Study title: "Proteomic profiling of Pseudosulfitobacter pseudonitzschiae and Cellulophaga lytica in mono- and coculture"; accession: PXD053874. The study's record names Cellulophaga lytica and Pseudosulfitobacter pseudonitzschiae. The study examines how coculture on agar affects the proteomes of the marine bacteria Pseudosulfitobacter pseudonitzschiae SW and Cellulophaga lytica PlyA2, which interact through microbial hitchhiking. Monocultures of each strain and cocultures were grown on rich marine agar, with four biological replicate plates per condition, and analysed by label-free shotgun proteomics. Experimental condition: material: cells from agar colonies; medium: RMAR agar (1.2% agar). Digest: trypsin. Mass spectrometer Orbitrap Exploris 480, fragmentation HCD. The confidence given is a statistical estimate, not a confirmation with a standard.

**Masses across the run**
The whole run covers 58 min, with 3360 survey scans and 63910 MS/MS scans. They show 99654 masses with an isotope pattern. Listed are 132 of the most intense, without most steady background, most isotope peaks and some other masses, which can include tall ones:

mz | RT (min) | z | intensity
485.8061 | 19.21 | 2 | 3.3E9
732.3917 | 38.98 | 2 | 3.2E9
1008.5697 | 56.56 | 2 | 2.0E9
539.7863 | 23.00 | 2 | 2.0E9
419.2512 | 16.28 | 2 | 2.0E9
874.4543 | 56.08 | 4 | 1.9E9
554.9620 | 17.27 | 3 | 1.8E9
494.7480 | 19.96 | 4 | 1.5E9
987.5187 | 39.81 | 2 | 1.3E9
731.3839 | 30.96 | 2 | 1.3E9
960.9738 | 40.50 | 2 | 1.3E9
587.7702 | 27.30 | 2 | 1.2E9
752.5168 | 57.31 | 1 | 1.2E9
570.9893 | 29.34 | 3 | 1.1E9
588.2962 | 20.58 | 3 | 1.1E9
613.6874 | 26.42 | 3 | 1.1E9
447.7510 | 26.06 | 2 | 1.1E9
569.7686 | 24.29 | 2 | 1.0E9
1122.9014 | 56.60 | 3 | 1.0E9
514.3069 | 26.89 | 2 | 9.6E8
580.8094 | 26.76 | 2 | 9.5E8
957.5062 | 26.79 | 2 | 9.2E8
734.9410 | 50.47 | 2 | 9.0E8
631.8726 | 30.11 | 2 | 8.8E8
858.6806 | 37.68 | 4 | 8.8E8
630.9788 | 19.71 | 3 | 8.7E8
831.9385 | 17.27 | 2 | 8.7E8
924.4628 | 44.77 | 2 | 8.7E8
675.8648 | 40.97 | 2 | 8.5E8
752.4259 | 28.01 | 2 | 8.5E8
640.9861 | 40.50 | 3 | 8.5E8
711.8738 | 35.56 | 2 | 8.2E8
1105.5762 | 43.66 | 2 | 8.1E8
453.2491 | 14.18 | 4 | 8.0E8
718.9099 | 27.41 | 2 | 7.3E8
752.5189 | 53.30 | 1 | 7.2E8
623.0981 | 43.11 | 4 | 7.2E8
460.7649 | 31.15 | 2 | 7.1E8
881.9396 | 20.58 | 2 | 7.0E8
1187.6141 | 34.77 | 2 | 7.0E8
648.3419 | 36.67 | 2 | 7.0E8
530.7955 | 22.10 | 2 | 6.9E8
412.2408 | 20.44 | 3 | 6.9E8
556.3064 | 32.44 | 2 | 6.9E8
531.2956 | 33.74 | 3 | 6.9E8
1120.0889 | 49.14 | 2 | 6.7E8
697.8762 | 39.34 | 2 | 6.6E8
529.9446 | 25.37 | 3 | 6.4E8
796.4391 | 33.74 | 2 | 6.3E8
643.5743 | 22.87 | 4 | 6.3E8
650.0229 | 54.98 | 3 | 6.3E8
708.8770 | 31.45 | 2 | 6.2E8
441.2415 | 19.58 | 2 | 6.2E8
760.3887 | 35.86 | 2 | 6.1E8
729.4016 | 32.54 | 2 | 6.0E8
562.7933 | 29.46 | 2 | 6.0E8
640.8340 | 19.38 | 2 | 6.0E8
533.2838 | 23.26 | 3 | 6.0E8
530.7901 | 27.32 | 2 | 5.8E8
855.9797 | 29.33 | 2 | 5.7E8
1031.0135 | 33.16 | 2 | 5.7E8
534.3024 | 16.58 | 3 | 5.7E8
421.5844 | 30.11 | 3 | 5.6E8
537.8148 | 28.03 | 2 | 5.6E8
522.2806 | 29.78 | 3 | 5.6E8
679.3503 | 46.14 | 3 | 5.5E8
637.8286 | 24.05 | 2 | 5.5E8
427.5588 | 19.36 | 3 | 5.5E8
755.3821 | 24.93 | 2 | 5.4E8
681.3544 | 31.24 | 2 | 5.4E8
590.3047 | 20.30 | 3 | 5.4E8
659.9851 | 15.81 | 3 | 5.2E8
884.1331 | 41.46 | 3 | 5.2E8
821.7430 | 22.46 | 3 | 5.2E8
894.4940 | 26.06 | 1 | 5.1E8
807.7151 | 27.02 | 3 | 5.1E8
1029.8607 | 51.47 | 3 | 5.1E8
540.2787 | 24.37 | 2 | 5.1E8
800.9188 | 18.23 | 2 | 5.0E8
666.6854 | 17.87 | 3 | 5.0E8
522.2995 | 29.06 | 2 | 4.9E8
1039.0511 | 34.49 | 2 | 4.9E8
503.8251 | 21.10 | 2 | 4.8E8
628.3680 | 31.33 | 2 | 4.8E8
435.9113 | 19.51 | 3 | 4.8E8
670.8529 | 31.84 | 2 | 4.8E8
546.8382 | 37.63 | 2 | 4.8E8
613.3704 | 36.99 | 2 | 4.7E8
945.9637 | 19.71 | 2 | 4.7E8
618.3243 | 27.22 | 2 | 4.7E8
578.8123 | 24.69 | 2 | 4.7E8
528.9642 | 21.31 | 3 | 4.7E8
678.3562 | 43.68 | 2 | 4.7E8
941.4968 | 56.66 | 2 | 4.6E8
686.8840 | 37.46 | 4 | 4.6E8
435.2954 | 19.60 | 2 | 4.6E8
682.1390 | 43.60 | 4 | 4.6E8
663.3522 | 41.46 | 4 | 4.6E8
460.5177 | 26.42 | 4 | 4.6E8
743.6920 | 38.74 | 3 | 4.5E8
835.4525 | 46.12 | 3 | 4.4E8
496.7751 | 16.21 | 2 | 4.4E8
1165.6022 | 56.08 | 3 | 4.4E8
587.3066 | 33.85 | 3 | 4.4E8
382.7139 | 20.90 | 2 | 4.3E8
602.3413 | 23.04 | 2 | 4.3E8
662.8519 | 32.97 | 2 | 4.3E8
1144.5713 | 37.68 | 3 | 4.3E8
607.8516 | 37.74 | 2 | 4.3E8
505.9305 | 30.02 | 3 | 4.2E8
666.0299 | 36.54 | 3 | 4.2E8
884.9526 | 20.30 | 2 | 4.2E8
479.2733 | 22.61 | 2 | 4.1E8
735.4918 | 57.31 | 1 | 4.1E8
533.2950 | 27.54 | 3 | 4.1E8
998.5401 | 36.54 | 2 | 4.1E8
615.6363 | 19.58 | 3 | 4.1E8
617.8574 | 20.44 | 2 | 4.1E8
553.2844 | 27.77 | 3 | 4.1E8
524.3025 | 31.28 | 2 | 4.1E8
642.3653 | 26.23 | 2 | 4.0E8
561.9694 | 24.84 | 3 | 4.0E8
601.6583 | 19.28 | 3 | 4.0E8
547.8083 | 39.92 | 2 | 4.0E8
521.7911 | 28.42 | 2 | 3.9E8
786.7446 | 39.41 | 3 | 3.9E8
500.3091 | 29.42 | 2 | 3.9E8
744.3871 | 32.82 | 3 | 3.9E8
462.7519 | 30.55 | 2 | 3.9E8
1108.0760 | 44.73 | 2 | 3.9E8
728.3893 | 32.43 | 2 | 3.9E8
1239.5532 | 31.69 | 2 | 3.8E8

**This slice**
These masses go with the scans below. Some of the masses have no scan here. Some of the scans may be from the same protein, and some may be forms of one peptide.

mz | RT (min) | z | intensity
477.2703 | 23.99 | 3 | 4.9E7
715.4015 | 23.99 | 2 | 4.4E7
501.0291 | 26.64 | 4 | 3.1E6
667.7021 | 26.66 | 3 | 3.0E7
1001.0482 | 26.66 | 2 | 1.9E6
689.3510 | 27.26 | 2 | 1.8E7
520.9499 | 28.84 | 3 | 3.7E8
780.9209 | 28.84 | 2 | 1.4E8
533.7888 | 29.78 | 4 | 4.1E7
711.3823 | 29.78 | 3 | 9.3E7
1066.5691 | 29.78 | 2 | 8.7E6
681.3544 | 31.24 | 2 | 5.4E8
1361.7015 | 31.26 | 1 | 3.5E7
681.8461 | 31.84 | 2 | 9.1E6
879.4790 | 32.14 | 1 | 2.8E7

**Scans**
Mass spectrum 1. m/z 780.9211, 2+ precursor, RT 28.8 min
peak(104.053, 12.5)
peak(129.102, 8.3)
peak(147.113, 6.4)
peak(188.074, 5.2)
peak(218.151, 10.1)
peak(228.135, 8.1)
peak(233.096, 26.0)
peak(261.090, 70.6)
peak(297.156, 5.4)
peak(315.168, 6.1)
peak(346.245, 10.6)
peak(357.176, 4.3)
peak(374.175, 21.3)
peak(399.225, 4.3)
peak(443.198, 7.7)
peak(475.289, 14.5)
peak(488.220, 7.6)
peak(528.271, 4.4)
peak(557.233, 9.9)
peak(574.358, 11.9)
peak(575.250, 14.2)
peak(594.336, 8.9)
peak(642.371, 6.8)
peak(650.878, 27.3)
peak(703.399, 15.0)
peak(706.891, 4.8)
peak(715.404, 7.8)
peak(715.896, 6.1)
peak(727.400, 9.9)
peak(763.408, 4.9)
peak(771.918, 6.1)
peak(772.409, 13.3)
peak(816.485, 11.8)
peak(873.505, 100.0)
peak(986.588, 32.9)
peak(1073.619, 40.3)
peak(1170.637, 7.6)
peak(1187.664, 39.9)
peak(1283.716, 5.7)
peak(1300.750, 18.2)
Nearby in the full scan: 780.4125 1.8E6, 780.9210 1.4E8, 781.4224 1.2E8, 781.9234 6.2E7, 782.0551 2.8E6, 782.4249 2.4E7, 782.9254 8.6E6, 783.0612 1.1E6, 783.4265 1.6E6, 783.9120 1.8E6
Explained peaks:
147.113  y1
218.151  y2
346.245  y3
475.289  y4
574.358  y5
703.399  y6
816.485  y7
873.505  y8
986.588  y9
1073.619  y10
1187.664  y11
594.336  y11²⁺
1300.750  y12
650.878  y12²⁺
715.404  y13²⁺
261.090  b2
374.175  b3
488.220  b4
575.250  b5
129.102  y1-H2O
1170.637  y11-NH3
1283.716  y12-NH3
642.371  y12-NH3²⁺
706.891  y13-NH3²⁺
233.096  a2
771.918  parent-H2O²⁺
772.409  parent-NH3²⁺
228.135  int(LN)
297.156  int(LNS-H2O)
315.168  int(LNS)
357.176  int(ELN)
399.225  int(GLEV)
104.053  M immonium
Sequence: MELNSIGLEVEKAK
Est. probability: 99%
Lower-ranked matches: none
From: Ferritin Dps family protein (Celly_2509, F0RI45)

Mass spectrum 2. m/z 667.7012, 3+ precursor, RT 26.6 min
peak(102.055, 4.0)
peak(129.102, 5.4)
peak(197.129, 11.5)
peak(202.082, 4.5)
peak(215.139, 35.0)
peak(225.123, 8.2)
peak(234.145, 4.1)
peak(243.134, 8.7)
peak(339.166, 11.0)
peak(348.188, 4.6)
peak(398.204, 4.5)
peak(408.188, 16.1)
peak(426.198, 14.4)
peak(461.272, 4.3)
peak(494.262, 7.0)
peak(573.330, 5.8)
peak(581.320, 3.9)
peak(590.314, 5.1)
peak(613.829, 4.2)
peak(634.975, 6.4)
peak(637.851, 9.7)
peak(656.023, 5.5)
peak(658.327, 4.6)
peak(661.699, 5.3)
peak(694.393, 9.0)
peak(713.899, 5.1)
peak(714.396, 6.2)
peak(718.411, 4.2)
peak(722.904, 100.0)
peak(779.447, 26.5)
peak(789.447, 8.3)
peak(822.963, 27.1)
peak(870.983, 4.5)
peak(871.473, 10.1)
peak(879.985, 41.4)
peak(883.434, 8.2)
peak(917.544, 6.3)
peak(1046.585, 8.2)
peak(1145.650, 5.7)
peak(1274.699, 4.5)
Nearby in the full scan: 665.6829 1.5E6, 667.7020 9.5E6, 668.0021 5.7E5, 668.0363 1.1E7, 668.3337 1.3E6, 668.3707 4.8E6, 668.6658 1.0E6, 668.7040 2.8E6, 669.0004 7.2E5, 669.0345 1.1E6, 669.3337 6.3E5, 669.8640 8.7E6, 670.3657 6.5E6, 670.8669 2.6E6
Explained peaks:
234.145  y2
348.188  y3
461.272  y4
590.314  y5
718.411  y6
789.447  y7
917.544  y8
1046.585  y9
1145.650  y10
573.330  y10²⁺
1274.699  y11
637.851  y11²⁺
694.393  y12²⁺
722.904  y13²⁺
779.447  y14²⁺
822.963  y15²⁺
879.985  y16²⁺
243.134  b2
129.102  y1-H2O
713.899  y13-H2O²⁺
714.396  y13-NH3²⁺
870.983  y16-H2O²⁺
871.473  y16-NH3²⁺
225.123  b2-H2O
339.166  b3-H2O
426.198  b4-H2O
102.055  a1
215.139  a2
661.699  parent-H2O³⁺
202.082  int(NS)
Sequence: ELNSIGLEVEKAKELNSK
Est. probability: 99%
Lower-ranked matches: none
From: Ferritin Dps family protein (Celly_2509, F0RI45)

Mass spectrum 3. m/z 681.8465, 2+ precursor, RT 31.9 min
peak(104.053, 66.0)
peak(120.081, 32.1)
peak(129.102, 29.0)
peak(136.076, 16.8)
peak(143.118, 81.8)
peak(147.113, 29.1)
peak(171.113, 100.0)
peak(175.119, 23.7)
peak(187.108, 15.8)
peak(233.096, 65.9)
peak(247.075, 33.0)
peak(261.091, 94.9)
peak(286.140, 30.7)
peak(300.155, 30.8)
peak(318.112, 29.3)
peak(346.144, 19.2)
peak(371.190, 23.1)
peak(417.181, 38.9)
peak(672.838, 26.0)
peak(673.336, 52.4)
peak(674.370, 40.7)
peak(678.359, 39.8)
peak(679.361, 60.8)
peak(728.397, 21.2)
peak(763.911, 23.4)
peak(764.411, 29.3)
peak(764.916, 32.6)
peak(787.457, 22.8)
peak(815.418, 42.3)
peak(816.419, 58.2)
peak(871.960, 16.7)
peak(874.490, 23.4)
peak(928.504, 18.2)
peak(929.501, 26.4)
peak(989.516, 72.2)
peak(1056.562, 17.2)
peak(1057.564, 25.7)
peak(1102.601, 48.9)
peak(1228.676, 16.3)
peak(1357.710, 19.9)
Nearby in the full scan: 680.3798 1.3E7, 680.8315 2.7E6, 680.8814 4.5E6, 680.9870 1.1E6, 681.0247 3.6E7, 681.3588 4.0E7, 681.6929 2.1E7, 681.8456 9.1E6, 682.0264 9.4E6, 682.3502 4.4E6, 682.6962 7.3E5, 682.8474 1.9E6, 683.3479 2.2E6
Against scan 1, the neutral mass is about 198.15 Da lighter. Recurring here: scan 1's b2 and y1. Shifted by that mass: that scan's y11 to 989.516 (y9 here), y12 to 1102.601 (y10 here).
Explained peaks:
147.113  y1
674.370  y6
787.457  y7
874.490  y8
989.516  y9
1102.601  y10
261.091  b2
129.102  y1-H2O
233.096  a2
672.838  parent-H2O²⁺
673.336  parent-NH3²⁺
300.155  int(GLE)
104.053  M immonium
Sequence: MELN[Deamidated]SIGLEVEK
Est. probability: 99%
Lower-ranked matches: none
From: Ferritin Dps family protein (Celly_2509, F0RI45)

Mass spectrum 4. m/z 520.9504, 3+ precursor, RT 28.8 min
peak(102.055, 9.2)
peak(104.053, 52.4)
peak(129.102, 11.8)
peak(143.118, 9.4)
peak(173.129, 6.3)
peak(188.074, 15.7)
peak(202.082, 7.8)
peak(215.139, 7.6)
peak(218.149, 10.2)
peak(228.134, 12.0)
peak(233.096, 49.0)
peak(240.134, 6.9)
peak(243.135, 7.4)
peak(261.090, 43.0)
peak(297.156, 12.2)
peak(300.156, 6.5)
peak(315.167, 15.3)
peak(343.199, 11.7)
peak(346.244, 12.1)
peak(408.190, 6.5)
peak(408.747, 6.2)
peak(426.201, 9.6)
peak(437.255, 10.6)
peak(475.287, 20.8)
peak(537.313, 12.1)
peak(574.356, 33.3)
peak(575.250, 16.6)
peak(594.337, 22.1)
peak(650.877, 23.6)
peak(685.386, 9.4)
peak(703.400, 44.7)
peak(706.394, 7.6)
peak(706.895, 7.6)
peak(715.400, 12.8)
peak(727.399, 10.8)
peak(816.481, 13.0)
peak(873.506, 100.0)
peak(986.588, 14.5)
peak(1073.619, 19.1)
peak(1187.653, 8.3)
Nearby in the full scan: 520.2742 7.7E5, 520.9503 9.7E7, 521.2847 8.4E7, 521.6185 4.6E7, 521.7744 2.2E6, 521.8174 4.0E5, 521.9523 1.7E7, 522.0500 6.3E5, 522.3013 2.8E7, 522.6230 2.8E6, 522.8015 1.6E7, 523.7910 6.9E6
Same neutral mass as scan 1, at another charge and at about the same time. Recurring here: scan 1's y7, y8, y9, y10, y11, y11²⁺, y12²⁺ and y13²⁺.
Explained peaks:
218.149  y2
346.244  y3
475.287  y4
574.356  y5
703.400  y6
816.481  y7
408.747  y7²⁺
873.506  y8
437.255  y8²⁺
986.588  y9
1073.619  y10
537.313  y10²⁺
1187.653  y11
594.337  y11²⁺
650.877  y12²⁺
715.400  y13²⁺
261.090  b2
575.250  b5
129.102  y1-H2O
685.386  y6-H2O
343.199  y6-H2O²⁺
706.394  y13-H2O²⁺
233.096  a2
202.082  int(NS)
215.139  int(EL-CO)
228.134  int(LN)
243.135  int(EL)
297.156  int(LNS-H2O)
300.156  int(GLE)
315.167  int(LNS)
102.055  E immonium
104.053  M immonium
706.895  y13-H2O²⁺ M+1
Sequence: MELNSIGLEVEKAK
Est. probability: 99%
Lower-ranked matches: none
From: Ferritin Dps family protein (Celly_2509, F0RI45)

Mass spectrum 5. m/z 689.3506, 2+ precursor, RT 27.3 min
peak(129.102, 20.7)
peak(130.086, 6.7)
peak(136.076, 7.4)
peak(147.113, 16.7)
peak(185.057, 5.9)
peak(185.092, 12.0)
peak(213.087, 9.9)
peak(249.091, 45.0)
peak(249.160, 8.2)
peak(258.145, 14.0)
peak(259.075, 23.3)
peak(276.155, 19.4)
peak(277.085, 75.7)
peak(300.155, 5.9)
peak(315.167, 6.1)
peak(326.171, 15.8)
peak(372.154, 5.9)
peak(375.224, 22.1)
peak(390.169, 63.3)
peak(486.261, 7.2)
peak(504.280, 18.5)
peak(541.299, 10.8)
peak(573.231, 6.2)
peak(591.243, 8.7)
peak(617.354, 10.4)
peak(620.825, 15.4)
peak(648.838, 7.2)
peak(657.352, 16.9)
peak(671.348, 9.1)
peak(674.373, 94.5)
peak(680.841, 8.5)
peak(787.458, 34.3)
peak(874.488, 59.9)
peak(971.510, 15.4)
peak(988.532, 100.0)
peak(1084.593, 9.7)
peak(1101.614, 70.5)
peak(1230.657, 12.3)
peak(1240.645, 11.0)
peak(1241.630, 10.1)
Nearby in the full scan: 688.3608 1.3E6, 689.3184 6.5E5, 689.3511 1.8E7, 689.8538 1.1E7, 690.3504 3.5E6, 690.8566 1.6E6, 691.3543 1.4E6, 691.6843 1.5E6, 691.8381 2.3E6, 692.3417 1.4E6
Compared with scan 3, this peptide measures about 15.01 Da heavier. Shared peaks include that scan's y1, y6, y7 and y8.
Explained peaks:
147.113  y1
276.155  y2
375.224  y3
617.354  y5
674.373  y6
787.458  y7
874.488  y8
988.532  y9
1101.614  y10
1230.657  y11
277.085  b2
390.169  b3
591.243  b5
129.102  y1-H2O
130.086  y1-NH3
258.145  y2-H2O
486.261  y4-H2O
657.352  y6-NH3
971.510  y9-NH3
1084.593  y10-NH3
213.087  b2-CH4SO
259.075  b2-H2O
326.171  b3-CH4SO
573.231  b5-H2O
249.091  a2
680.841  parent-NH3²⁺
300.155  int(GLE)
315.167  int(LNS)
Sequence: M[Oxidation]ELNSIGLEVEK
Est. probability: 99%
Lower-ranked matches: none
From: Ferritin Dps family protein (Celly_2509, F0RI45)

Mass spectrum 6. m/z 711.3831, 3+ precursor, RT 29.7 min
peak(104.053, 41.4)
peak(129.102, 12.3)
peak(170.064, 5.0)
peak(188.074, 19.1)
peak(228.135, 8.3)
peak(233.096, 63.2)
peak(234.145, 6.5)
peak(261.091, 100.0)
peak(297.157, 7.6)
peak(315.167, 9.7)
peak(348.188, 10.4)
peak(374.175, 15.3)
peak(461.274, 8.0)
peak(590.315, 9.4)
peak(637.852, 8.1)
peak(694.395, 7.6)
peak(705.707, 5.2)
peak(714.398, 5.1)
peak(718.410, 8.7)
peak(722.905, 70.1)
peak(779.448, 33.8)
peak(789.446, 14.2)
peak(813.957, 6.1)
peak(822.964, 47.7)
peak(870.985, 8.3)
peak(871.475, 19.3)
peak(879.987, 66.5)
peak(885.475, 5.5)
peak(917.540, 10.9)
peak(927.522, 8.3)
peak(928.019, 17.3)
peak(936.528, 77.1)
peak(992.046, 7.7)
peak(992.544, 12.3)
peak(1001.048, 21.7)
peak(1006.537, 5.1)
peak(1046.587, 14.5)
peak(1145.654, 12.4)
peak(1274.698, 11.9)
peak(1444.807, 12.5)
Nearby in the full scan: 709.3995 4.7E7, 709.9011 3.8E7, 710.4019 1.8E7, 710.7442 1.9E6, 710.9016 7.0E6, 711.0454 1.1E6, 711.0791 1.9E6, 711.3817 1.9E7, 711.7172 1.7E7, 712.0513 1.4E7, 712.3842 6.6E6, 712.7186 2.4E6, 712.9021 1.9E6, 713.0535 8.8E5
Relative to scan 2, the neutral mass is about 131.05 Da heavier. Shared peaks include scan 2's y10, y11, y11²⁺, y12²⁺, y13²⁺, y14²⁺, y15²⁺ and y16²⁺. Shifted by that mass: scan 2's b2 to 374.175 (b3 here).
Explained peaks:
234.145  y2
348.188  y3
461.274  y4
590.315  y5
718.410  y6
789.446  y7
917.540  y8
1046.587  y9
1145.654  y10
1274.698  y11
637.852  y11²⁺
694.395  y12²⁺
1444.807  y13
722.905  y13²⁺
779.448  y14²⁺
822.964  y15²⁺
879.987  y16²⁺
936.528  y17²⁺
1001.048  y18²⁺
261.091  b2
374.175  b3
129.102  y1-H2O
714.398  y13-NH3²⁺
813.957  y15-H2O²⁺
870.985  y16-H2O²⁺
871.475  y16-NH3²⁺
927.522  y17-H2O²⁺
928.019  y17-NH3²⁺
992.046  y18-H2O²⁺
992.544  y18-NH3²⁺
233.096  a2
705.707  parent-NH3³⁺
228.135  int(LN)
297.157  int(LNS-H2O)
315.167  int(LNS)
104.053  M immonium
Sequence: MELNSIGLEVEKAKELNSK
Est. probability: 99%
Lower-ranked matches: none
From: Ferritin Dps family protein (Celly_2509, F0RI45)

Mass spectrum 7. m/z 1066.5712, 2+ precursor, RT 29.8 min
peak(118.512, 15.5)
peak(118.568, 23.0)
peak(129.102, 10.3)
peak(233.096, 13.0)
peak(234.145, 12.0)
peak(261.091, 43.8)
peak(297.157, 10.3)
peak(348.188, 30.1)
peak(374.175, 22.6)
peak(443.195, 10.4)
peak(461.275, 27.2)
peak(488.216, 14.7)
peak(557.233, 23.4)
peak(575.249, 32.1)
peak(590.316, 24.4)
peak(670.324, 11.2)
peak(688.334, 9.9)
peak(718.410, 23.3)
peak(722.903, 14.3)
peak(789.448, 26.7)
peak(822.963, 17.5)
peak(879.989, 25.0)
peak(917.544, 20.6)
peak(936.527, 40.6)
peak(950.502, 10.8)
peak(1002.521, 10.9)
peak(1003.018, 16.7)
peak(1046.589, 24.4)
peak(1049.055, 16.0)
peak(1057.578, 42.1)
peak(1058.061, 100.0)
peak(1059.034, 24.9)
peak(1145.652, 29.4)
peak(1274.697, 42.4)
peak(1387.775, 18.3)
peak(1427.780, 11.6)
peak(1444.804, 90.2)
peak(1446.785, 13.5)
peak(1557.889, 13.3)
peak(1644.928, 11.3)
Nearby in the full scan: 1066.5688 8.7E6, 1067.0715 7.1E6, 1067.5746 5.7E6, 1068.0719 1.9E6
Same neutral mass as scan 6, at another charge and at about the same time. Shared peaks include scan 6's y9, y10, y11, y13, y13²⁺, y15²⁺, y16²⁺ and y17²⁺.
Explained peaks:
234.145  y2
348.188  y3
461.275  y4
590.316  y5
718.410  y6
789.448  y7
917.544  y8
1046.589  y9
1145.652  y10
1274.697  y11
1387.775  y12
1444.804  y13
722.903  y13²⁺
1557.889  y14
1644.928  y15
822.963  y15²⁺
879.989  y16²⁺
936.527  y17²⁺
261.091  b2
374.175  b3
488.216  b4
575.249  b5
688.334  b6
129.102  y1-H2O
1427.780  y13-NH3
670.324  b6-H2O
233.096  a2
1058.061  parent-NH3²⁺
Sequence: MELNSIGLEVEKAKELNSK
Est. probability: 99%
Lower-ranked matches: none
From: Ferritin Dps family protein (Celly_2509, F0RI45)

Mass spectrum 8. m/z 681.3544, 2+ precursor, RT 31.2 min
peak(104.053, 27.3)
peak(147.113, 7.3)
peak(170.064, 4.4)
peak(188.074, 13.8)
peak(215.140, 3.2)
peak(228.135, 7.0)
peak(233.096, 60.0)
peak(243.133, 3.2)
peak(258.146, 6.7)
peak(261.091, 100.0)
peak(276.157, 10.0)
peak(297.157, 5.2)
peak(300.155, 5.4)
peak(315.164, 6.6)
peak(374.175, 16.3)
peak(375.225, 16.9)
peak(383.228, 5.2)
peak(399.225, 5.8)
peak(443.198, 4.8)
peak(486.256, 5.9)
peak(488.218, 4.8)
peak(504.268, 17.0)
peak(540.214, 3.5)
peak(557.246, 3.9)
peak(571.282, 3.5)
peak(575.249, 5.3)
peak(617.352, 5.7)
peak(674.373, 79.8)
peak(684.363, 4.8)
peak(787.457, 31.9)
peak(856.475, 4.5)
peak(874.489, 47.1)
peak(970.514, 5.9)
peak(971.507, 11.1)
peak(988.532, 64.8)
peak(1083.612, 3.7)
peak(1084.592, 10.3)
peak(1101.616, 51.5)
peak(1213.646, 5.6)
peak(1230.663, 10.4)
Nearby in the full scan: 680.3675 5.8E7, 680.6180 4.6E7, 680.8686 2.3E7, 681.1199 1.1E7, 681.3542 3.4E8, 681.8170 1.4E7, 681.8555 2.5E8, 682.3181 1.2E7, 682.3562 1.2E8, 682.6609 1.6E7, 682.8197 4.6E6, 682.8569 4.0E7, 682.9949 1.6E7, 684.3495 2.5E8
Compared with scan 3, the neutral mass is about 0.98 Da lighter. Recurring here: scan 3's b2, y1, y6, y7 and y8. Moved by the same mass: scan 3's y9 to 988.532, y10 to 1101.616.
Explained peaks:
147.113  y1
276.157  y2
375.225  y3
504.268  y4
617.352  y5
674.373  y6
787.457  y7
874.489  y8
988.532  y9
1101.616  y10
1230.663  y11
261.091  b2
374.175  b3
488.218  b4
575.249  b5
258.146  y2-H2O
486.256  y4-H2O
856.475  y8-H2O
970.514  y9-H2O
971.507  y9-NH3
1083.612  y10-H2O
1084.592  y10-NH3
233.096  a2
215.140  int(EL-CO)
228.135  int(LN)
243.133  int(EL)
297.157  int(LNS-H2O)
300.155  int(GLE)
315.164  int(LNS)
399.225  int(GLEV)
104.053  M immonium
Sequence: MELNSIGLEVEK
Est. probability: 99%
Lower-ranked matches: none
From: Ferritin Dps family protein (Celly_2509, F0RI45)

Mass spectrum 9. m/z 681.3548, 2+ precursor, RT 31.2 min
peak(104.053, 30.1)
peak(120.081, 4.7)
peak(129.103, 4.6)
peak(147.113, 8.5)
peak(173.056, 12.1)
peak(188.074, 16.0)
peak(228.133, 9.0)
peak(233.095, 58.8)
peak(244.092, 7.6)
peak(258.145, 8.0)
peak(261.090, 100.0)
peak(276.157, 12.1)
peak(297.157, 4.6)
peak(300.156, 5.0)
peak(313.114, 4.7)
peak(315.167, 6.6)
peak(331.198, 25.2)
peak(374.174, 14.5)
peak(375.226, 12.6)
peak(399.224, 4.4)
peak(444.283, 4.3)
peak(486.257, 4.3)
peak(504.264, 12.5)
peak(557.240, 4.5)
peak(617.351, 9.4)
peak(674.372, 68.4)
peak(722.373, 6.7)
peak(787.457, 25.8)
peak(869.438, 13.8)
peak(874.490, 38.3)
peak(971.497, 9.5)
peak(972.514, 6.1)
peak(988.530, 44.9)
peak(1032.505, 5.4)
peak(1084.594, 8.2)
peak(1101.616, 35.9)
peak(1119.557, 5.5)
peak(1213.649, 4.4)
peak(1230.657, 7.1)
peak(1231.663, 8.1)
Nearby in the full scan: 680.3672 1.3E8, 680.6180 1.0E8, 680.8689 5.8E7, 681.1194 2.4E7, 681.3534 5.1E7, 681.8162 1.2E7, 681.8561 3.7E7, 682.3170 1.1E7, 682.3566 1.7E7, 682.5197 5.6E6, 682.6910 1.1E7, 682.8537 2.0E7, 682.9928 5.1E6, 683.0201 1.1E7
Same precursor as scan 8 and at about the same time. Shared peaks include that scan's y4, y5, y6, y7, y8, y9, y10 and y11.
Explained peaks:
147.113  y1
276.157  y2
375.226  y3
504.264  y4
617.351  y5
674.372  y6
787.457  y7
874.490  y8
988.530  y9
1101.616  y10
1230.657  y11
261.090  b2
374.174  b3
129.103  y1-H2O
258.145  y2-H2O
486.257  y4-H2O
971.497  y9-NH3
1084.594  y10-NH3
557.240  b5-H2O
233.095  a2
228.133  int(LN)
297.157  int(LNS-H2O)
300.156  int(GLE)
315.167  int(LNS)
399.224  int(GLEV)
104.053  M immonium
1231.663  y11 M+1
Sequence: MELNSIGLEVEK
Est. probability: 99%
Lower-ranked matches: none
From: Ferritin Dps family protein (Celly_2509, F0RI45)
Another precursor seems to contribute: DGASYFYDIPSK (2+, m/z 681.82): b2 173.056, b3 244.092, y3 331.198, y4 444.283, y6 722.373, y7 869.438, y8 1032.505

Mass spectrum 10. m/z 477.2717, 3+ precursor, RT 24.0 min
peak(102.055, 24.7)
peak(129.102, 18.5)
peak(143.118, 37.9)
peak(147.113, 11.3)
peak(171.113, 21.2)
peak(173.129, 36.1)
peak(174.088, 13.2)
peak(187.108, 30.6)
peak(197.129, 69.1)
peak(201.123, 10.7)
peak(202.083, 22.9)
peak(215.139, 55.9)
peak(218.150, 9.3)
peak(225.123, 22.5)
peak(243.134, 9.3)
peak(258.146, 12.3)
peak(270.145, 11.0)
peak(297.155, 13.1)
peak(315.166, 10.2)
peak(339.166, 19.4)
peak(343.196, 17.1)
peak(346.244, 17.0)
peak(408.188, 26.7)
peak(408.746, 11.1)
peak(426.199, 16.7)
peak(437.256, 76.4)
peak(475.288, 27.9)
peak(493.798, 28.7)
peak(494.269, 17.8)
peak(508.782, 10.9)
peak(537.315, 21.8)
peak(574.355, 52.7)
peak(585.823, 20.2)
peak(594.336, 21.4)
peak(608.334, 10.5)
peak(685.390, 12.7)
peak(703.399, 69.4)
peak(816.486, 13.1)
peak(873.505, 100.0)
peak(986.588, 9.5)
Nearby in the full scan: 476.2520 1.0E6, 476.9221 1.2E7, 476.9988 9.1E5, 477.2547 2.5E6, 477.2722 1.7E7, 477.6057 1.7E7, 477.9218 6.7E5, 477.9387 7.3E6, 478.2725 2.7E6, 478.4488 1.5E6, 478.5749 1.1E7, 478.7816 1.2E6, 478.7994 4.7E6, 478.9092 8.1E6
Compared with scan 1, this peptide measures about 131.03 Da lighter. The peaks in common include scan 1's y3, y4, y5, y6, y7, y8, y9 and y11²⁺. Shifted by that mass: that scan's b3 to 243.134 (b2 here).
Explained peaks:
147.113  y1
218.150  y2
346.244  y3
475.288  y4
574.355  y5
703.399  y6
816.486  y7
408.746  y7²⁺
873.505  y8
437.256  y8²⁺
986.588  y9
493.798  y9²⁺
537.315  y10²⁺
594.336  y11²⁺
243.134  b2
129.102  y1-H2O
201.123  y2-NH3
685.390  y6-H2O
343.196  y6-H2O²⁺
585.823  y11-NH3²⁺
225.123  b2-H2O
339.166  b3-H2O
426.199  b4-H2O
102.055  a1
215.139  a2
143.118  int(IG-CO)
171.113  int(IG)
174.088  int(NS-CO)
202.083  int(NS)
258.146  int(EK)
297.155  int(LNS-H2O)
315.166  int(LNS)
Sequence: ELNSIGLEVEKAK
Est. probability: 99%
Lower-ranked matches: none
From: Ferritin Dps family protein (Celly_2509, F0RI45)

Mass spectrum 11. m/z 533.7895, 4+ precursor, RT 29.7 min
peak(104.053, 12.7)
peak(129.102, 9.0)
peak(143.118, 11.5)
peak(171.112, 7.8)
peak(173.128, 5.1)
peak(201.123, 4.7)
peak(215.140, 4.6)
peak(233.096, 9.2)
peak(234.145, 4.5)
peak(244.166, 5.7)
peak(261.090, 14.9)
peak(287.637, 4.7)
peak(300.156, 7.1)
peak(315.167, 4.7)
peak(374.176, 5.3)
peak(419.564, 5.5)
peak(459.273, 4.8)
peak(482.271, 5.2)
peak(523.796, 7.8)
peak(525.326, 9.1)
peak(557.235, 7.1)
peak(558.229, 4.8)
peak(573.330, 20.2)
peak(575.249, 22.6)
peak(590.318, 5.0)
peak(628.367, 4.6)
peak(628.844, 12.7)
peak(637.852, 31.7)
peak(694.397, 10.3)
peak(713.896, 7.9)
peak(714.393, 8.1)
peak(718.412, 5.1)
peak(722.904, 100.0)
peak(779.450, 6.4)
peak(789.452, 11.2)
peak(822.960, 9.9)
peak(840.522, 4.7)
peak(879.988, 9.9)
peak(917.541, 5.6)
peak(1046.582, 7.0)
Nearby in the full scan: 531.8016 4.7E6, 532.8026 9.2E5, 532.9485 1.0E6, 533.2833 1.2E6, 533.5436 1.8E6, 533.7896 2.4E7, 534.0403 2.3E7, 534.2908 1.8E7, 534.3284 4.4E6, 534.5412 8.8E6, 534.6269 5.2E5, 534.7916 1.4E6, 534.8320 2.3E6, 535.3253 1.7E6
Same neutral mass as scan 7, at another charge and at about the same time. Recurring here: that scan's y5, y6, y7, y8, y9, y13²⁺, y15²⁺ and y16²⁺.
Explained peaks:
234.145  y2
590.318  y5
718.412  y6
789.452  y7
917.541  y8
459.273  y8²⁺
1046.582  y9
523.796  y9²⁺
573.330  y10²⁺
637.852  y11²⁺
694.397  y12²⁺
722.904  y13²⁺
482.271  y13³⁺
779.450  y14²⁺
822.960  y15²⁺
879.988  y16²⁺
261.090  b2
374.176  b3
575.249  b5
129.102  y1-H2O
628.844  y11-H2O²⁺
713.896  y13-H2O²⁺
714.393  y13-NH3²⁺
557.235  b5-H2O
558.229  b5-NH3
233.096  a2
143.118  int(IG-CO)
171.112  int(IG)
173.128  int(SI-CO)
201.123  int(SI)
300.156  int(GLE)
315.167  int(LNS)
104.053  M immonium
Sequence: MELNSIGLEVEKAKELNSK
Est. probability: 99%
Lower-ranked matches: none
From: Ferritin Dps family protein (Celly_2509, F0RI45)

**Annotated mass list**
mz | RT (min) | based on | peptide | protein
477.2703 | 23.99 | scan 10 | ELNSIGLEVEKAK | Ferritin Dps family protein (F0RI45)
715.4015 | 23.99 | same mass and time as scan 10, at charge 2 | ELNSIGLEVEKAK | Ferritin Dps family protein (F0RI45)
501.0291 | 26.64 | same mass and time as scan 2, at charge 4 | ELNSIGLEVEKAKELNSK | Ferritin Dps family protein (F0RI45)
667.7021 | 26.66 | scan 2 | ELNSIGLEVEKAKELNSK | Ferritin Dps family protein (F0RI45)
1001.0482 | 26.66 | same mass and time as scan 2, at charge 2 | ELNSIGLEVEKAKELNSK | Ferritin Dps family protein (F0RI45)
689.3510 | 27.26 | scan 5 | M[Oxidation]ELNSIGLEVEK | Ferritin Dps family protein (F0RI45)
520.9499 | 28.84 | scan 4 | MELNSIGLEVEKAK | Ferritin Dps family protein (F0RI45)
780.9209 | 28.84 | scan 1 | MELNSIGLEVEKAK | Ferritin Dps family protein (F0RI45)
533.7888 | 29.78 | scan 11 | MELNSIGLEVEKAKELNSK | Ferritin Dps family protein (F0RI45)
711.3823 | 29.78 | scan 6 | MELNSIGLEVEKAKELNSK | Ferritin Dps family protein (F0RI45)
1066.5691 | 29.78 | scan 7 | MELNSIGLEVEKAKELNSK | Ferritin Dps family protein (F0RI45)
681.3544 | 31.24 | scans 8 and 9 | MELNSIGLEVEK | Ferritin Dps family protein (F0RI45)
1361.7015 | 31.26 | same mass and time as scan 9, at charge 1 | MELNSIGLEVEK | Ferritin Dps family protein (F0RI45)
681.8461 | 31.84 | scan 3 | MELN[Deamidated]SIGLEVEK | Ferritin Dps family protein (F0RI45)
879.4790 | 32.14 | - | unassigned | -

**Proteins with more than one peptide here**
- Scans 1, 2, 3, 4, 5, 6, 7, 8, 9, 10 and 11: 5 peptides of Ferritin Dps family protein (Celly_2509, F0RI45). These scans cover residues 1-19 of its 157 residues.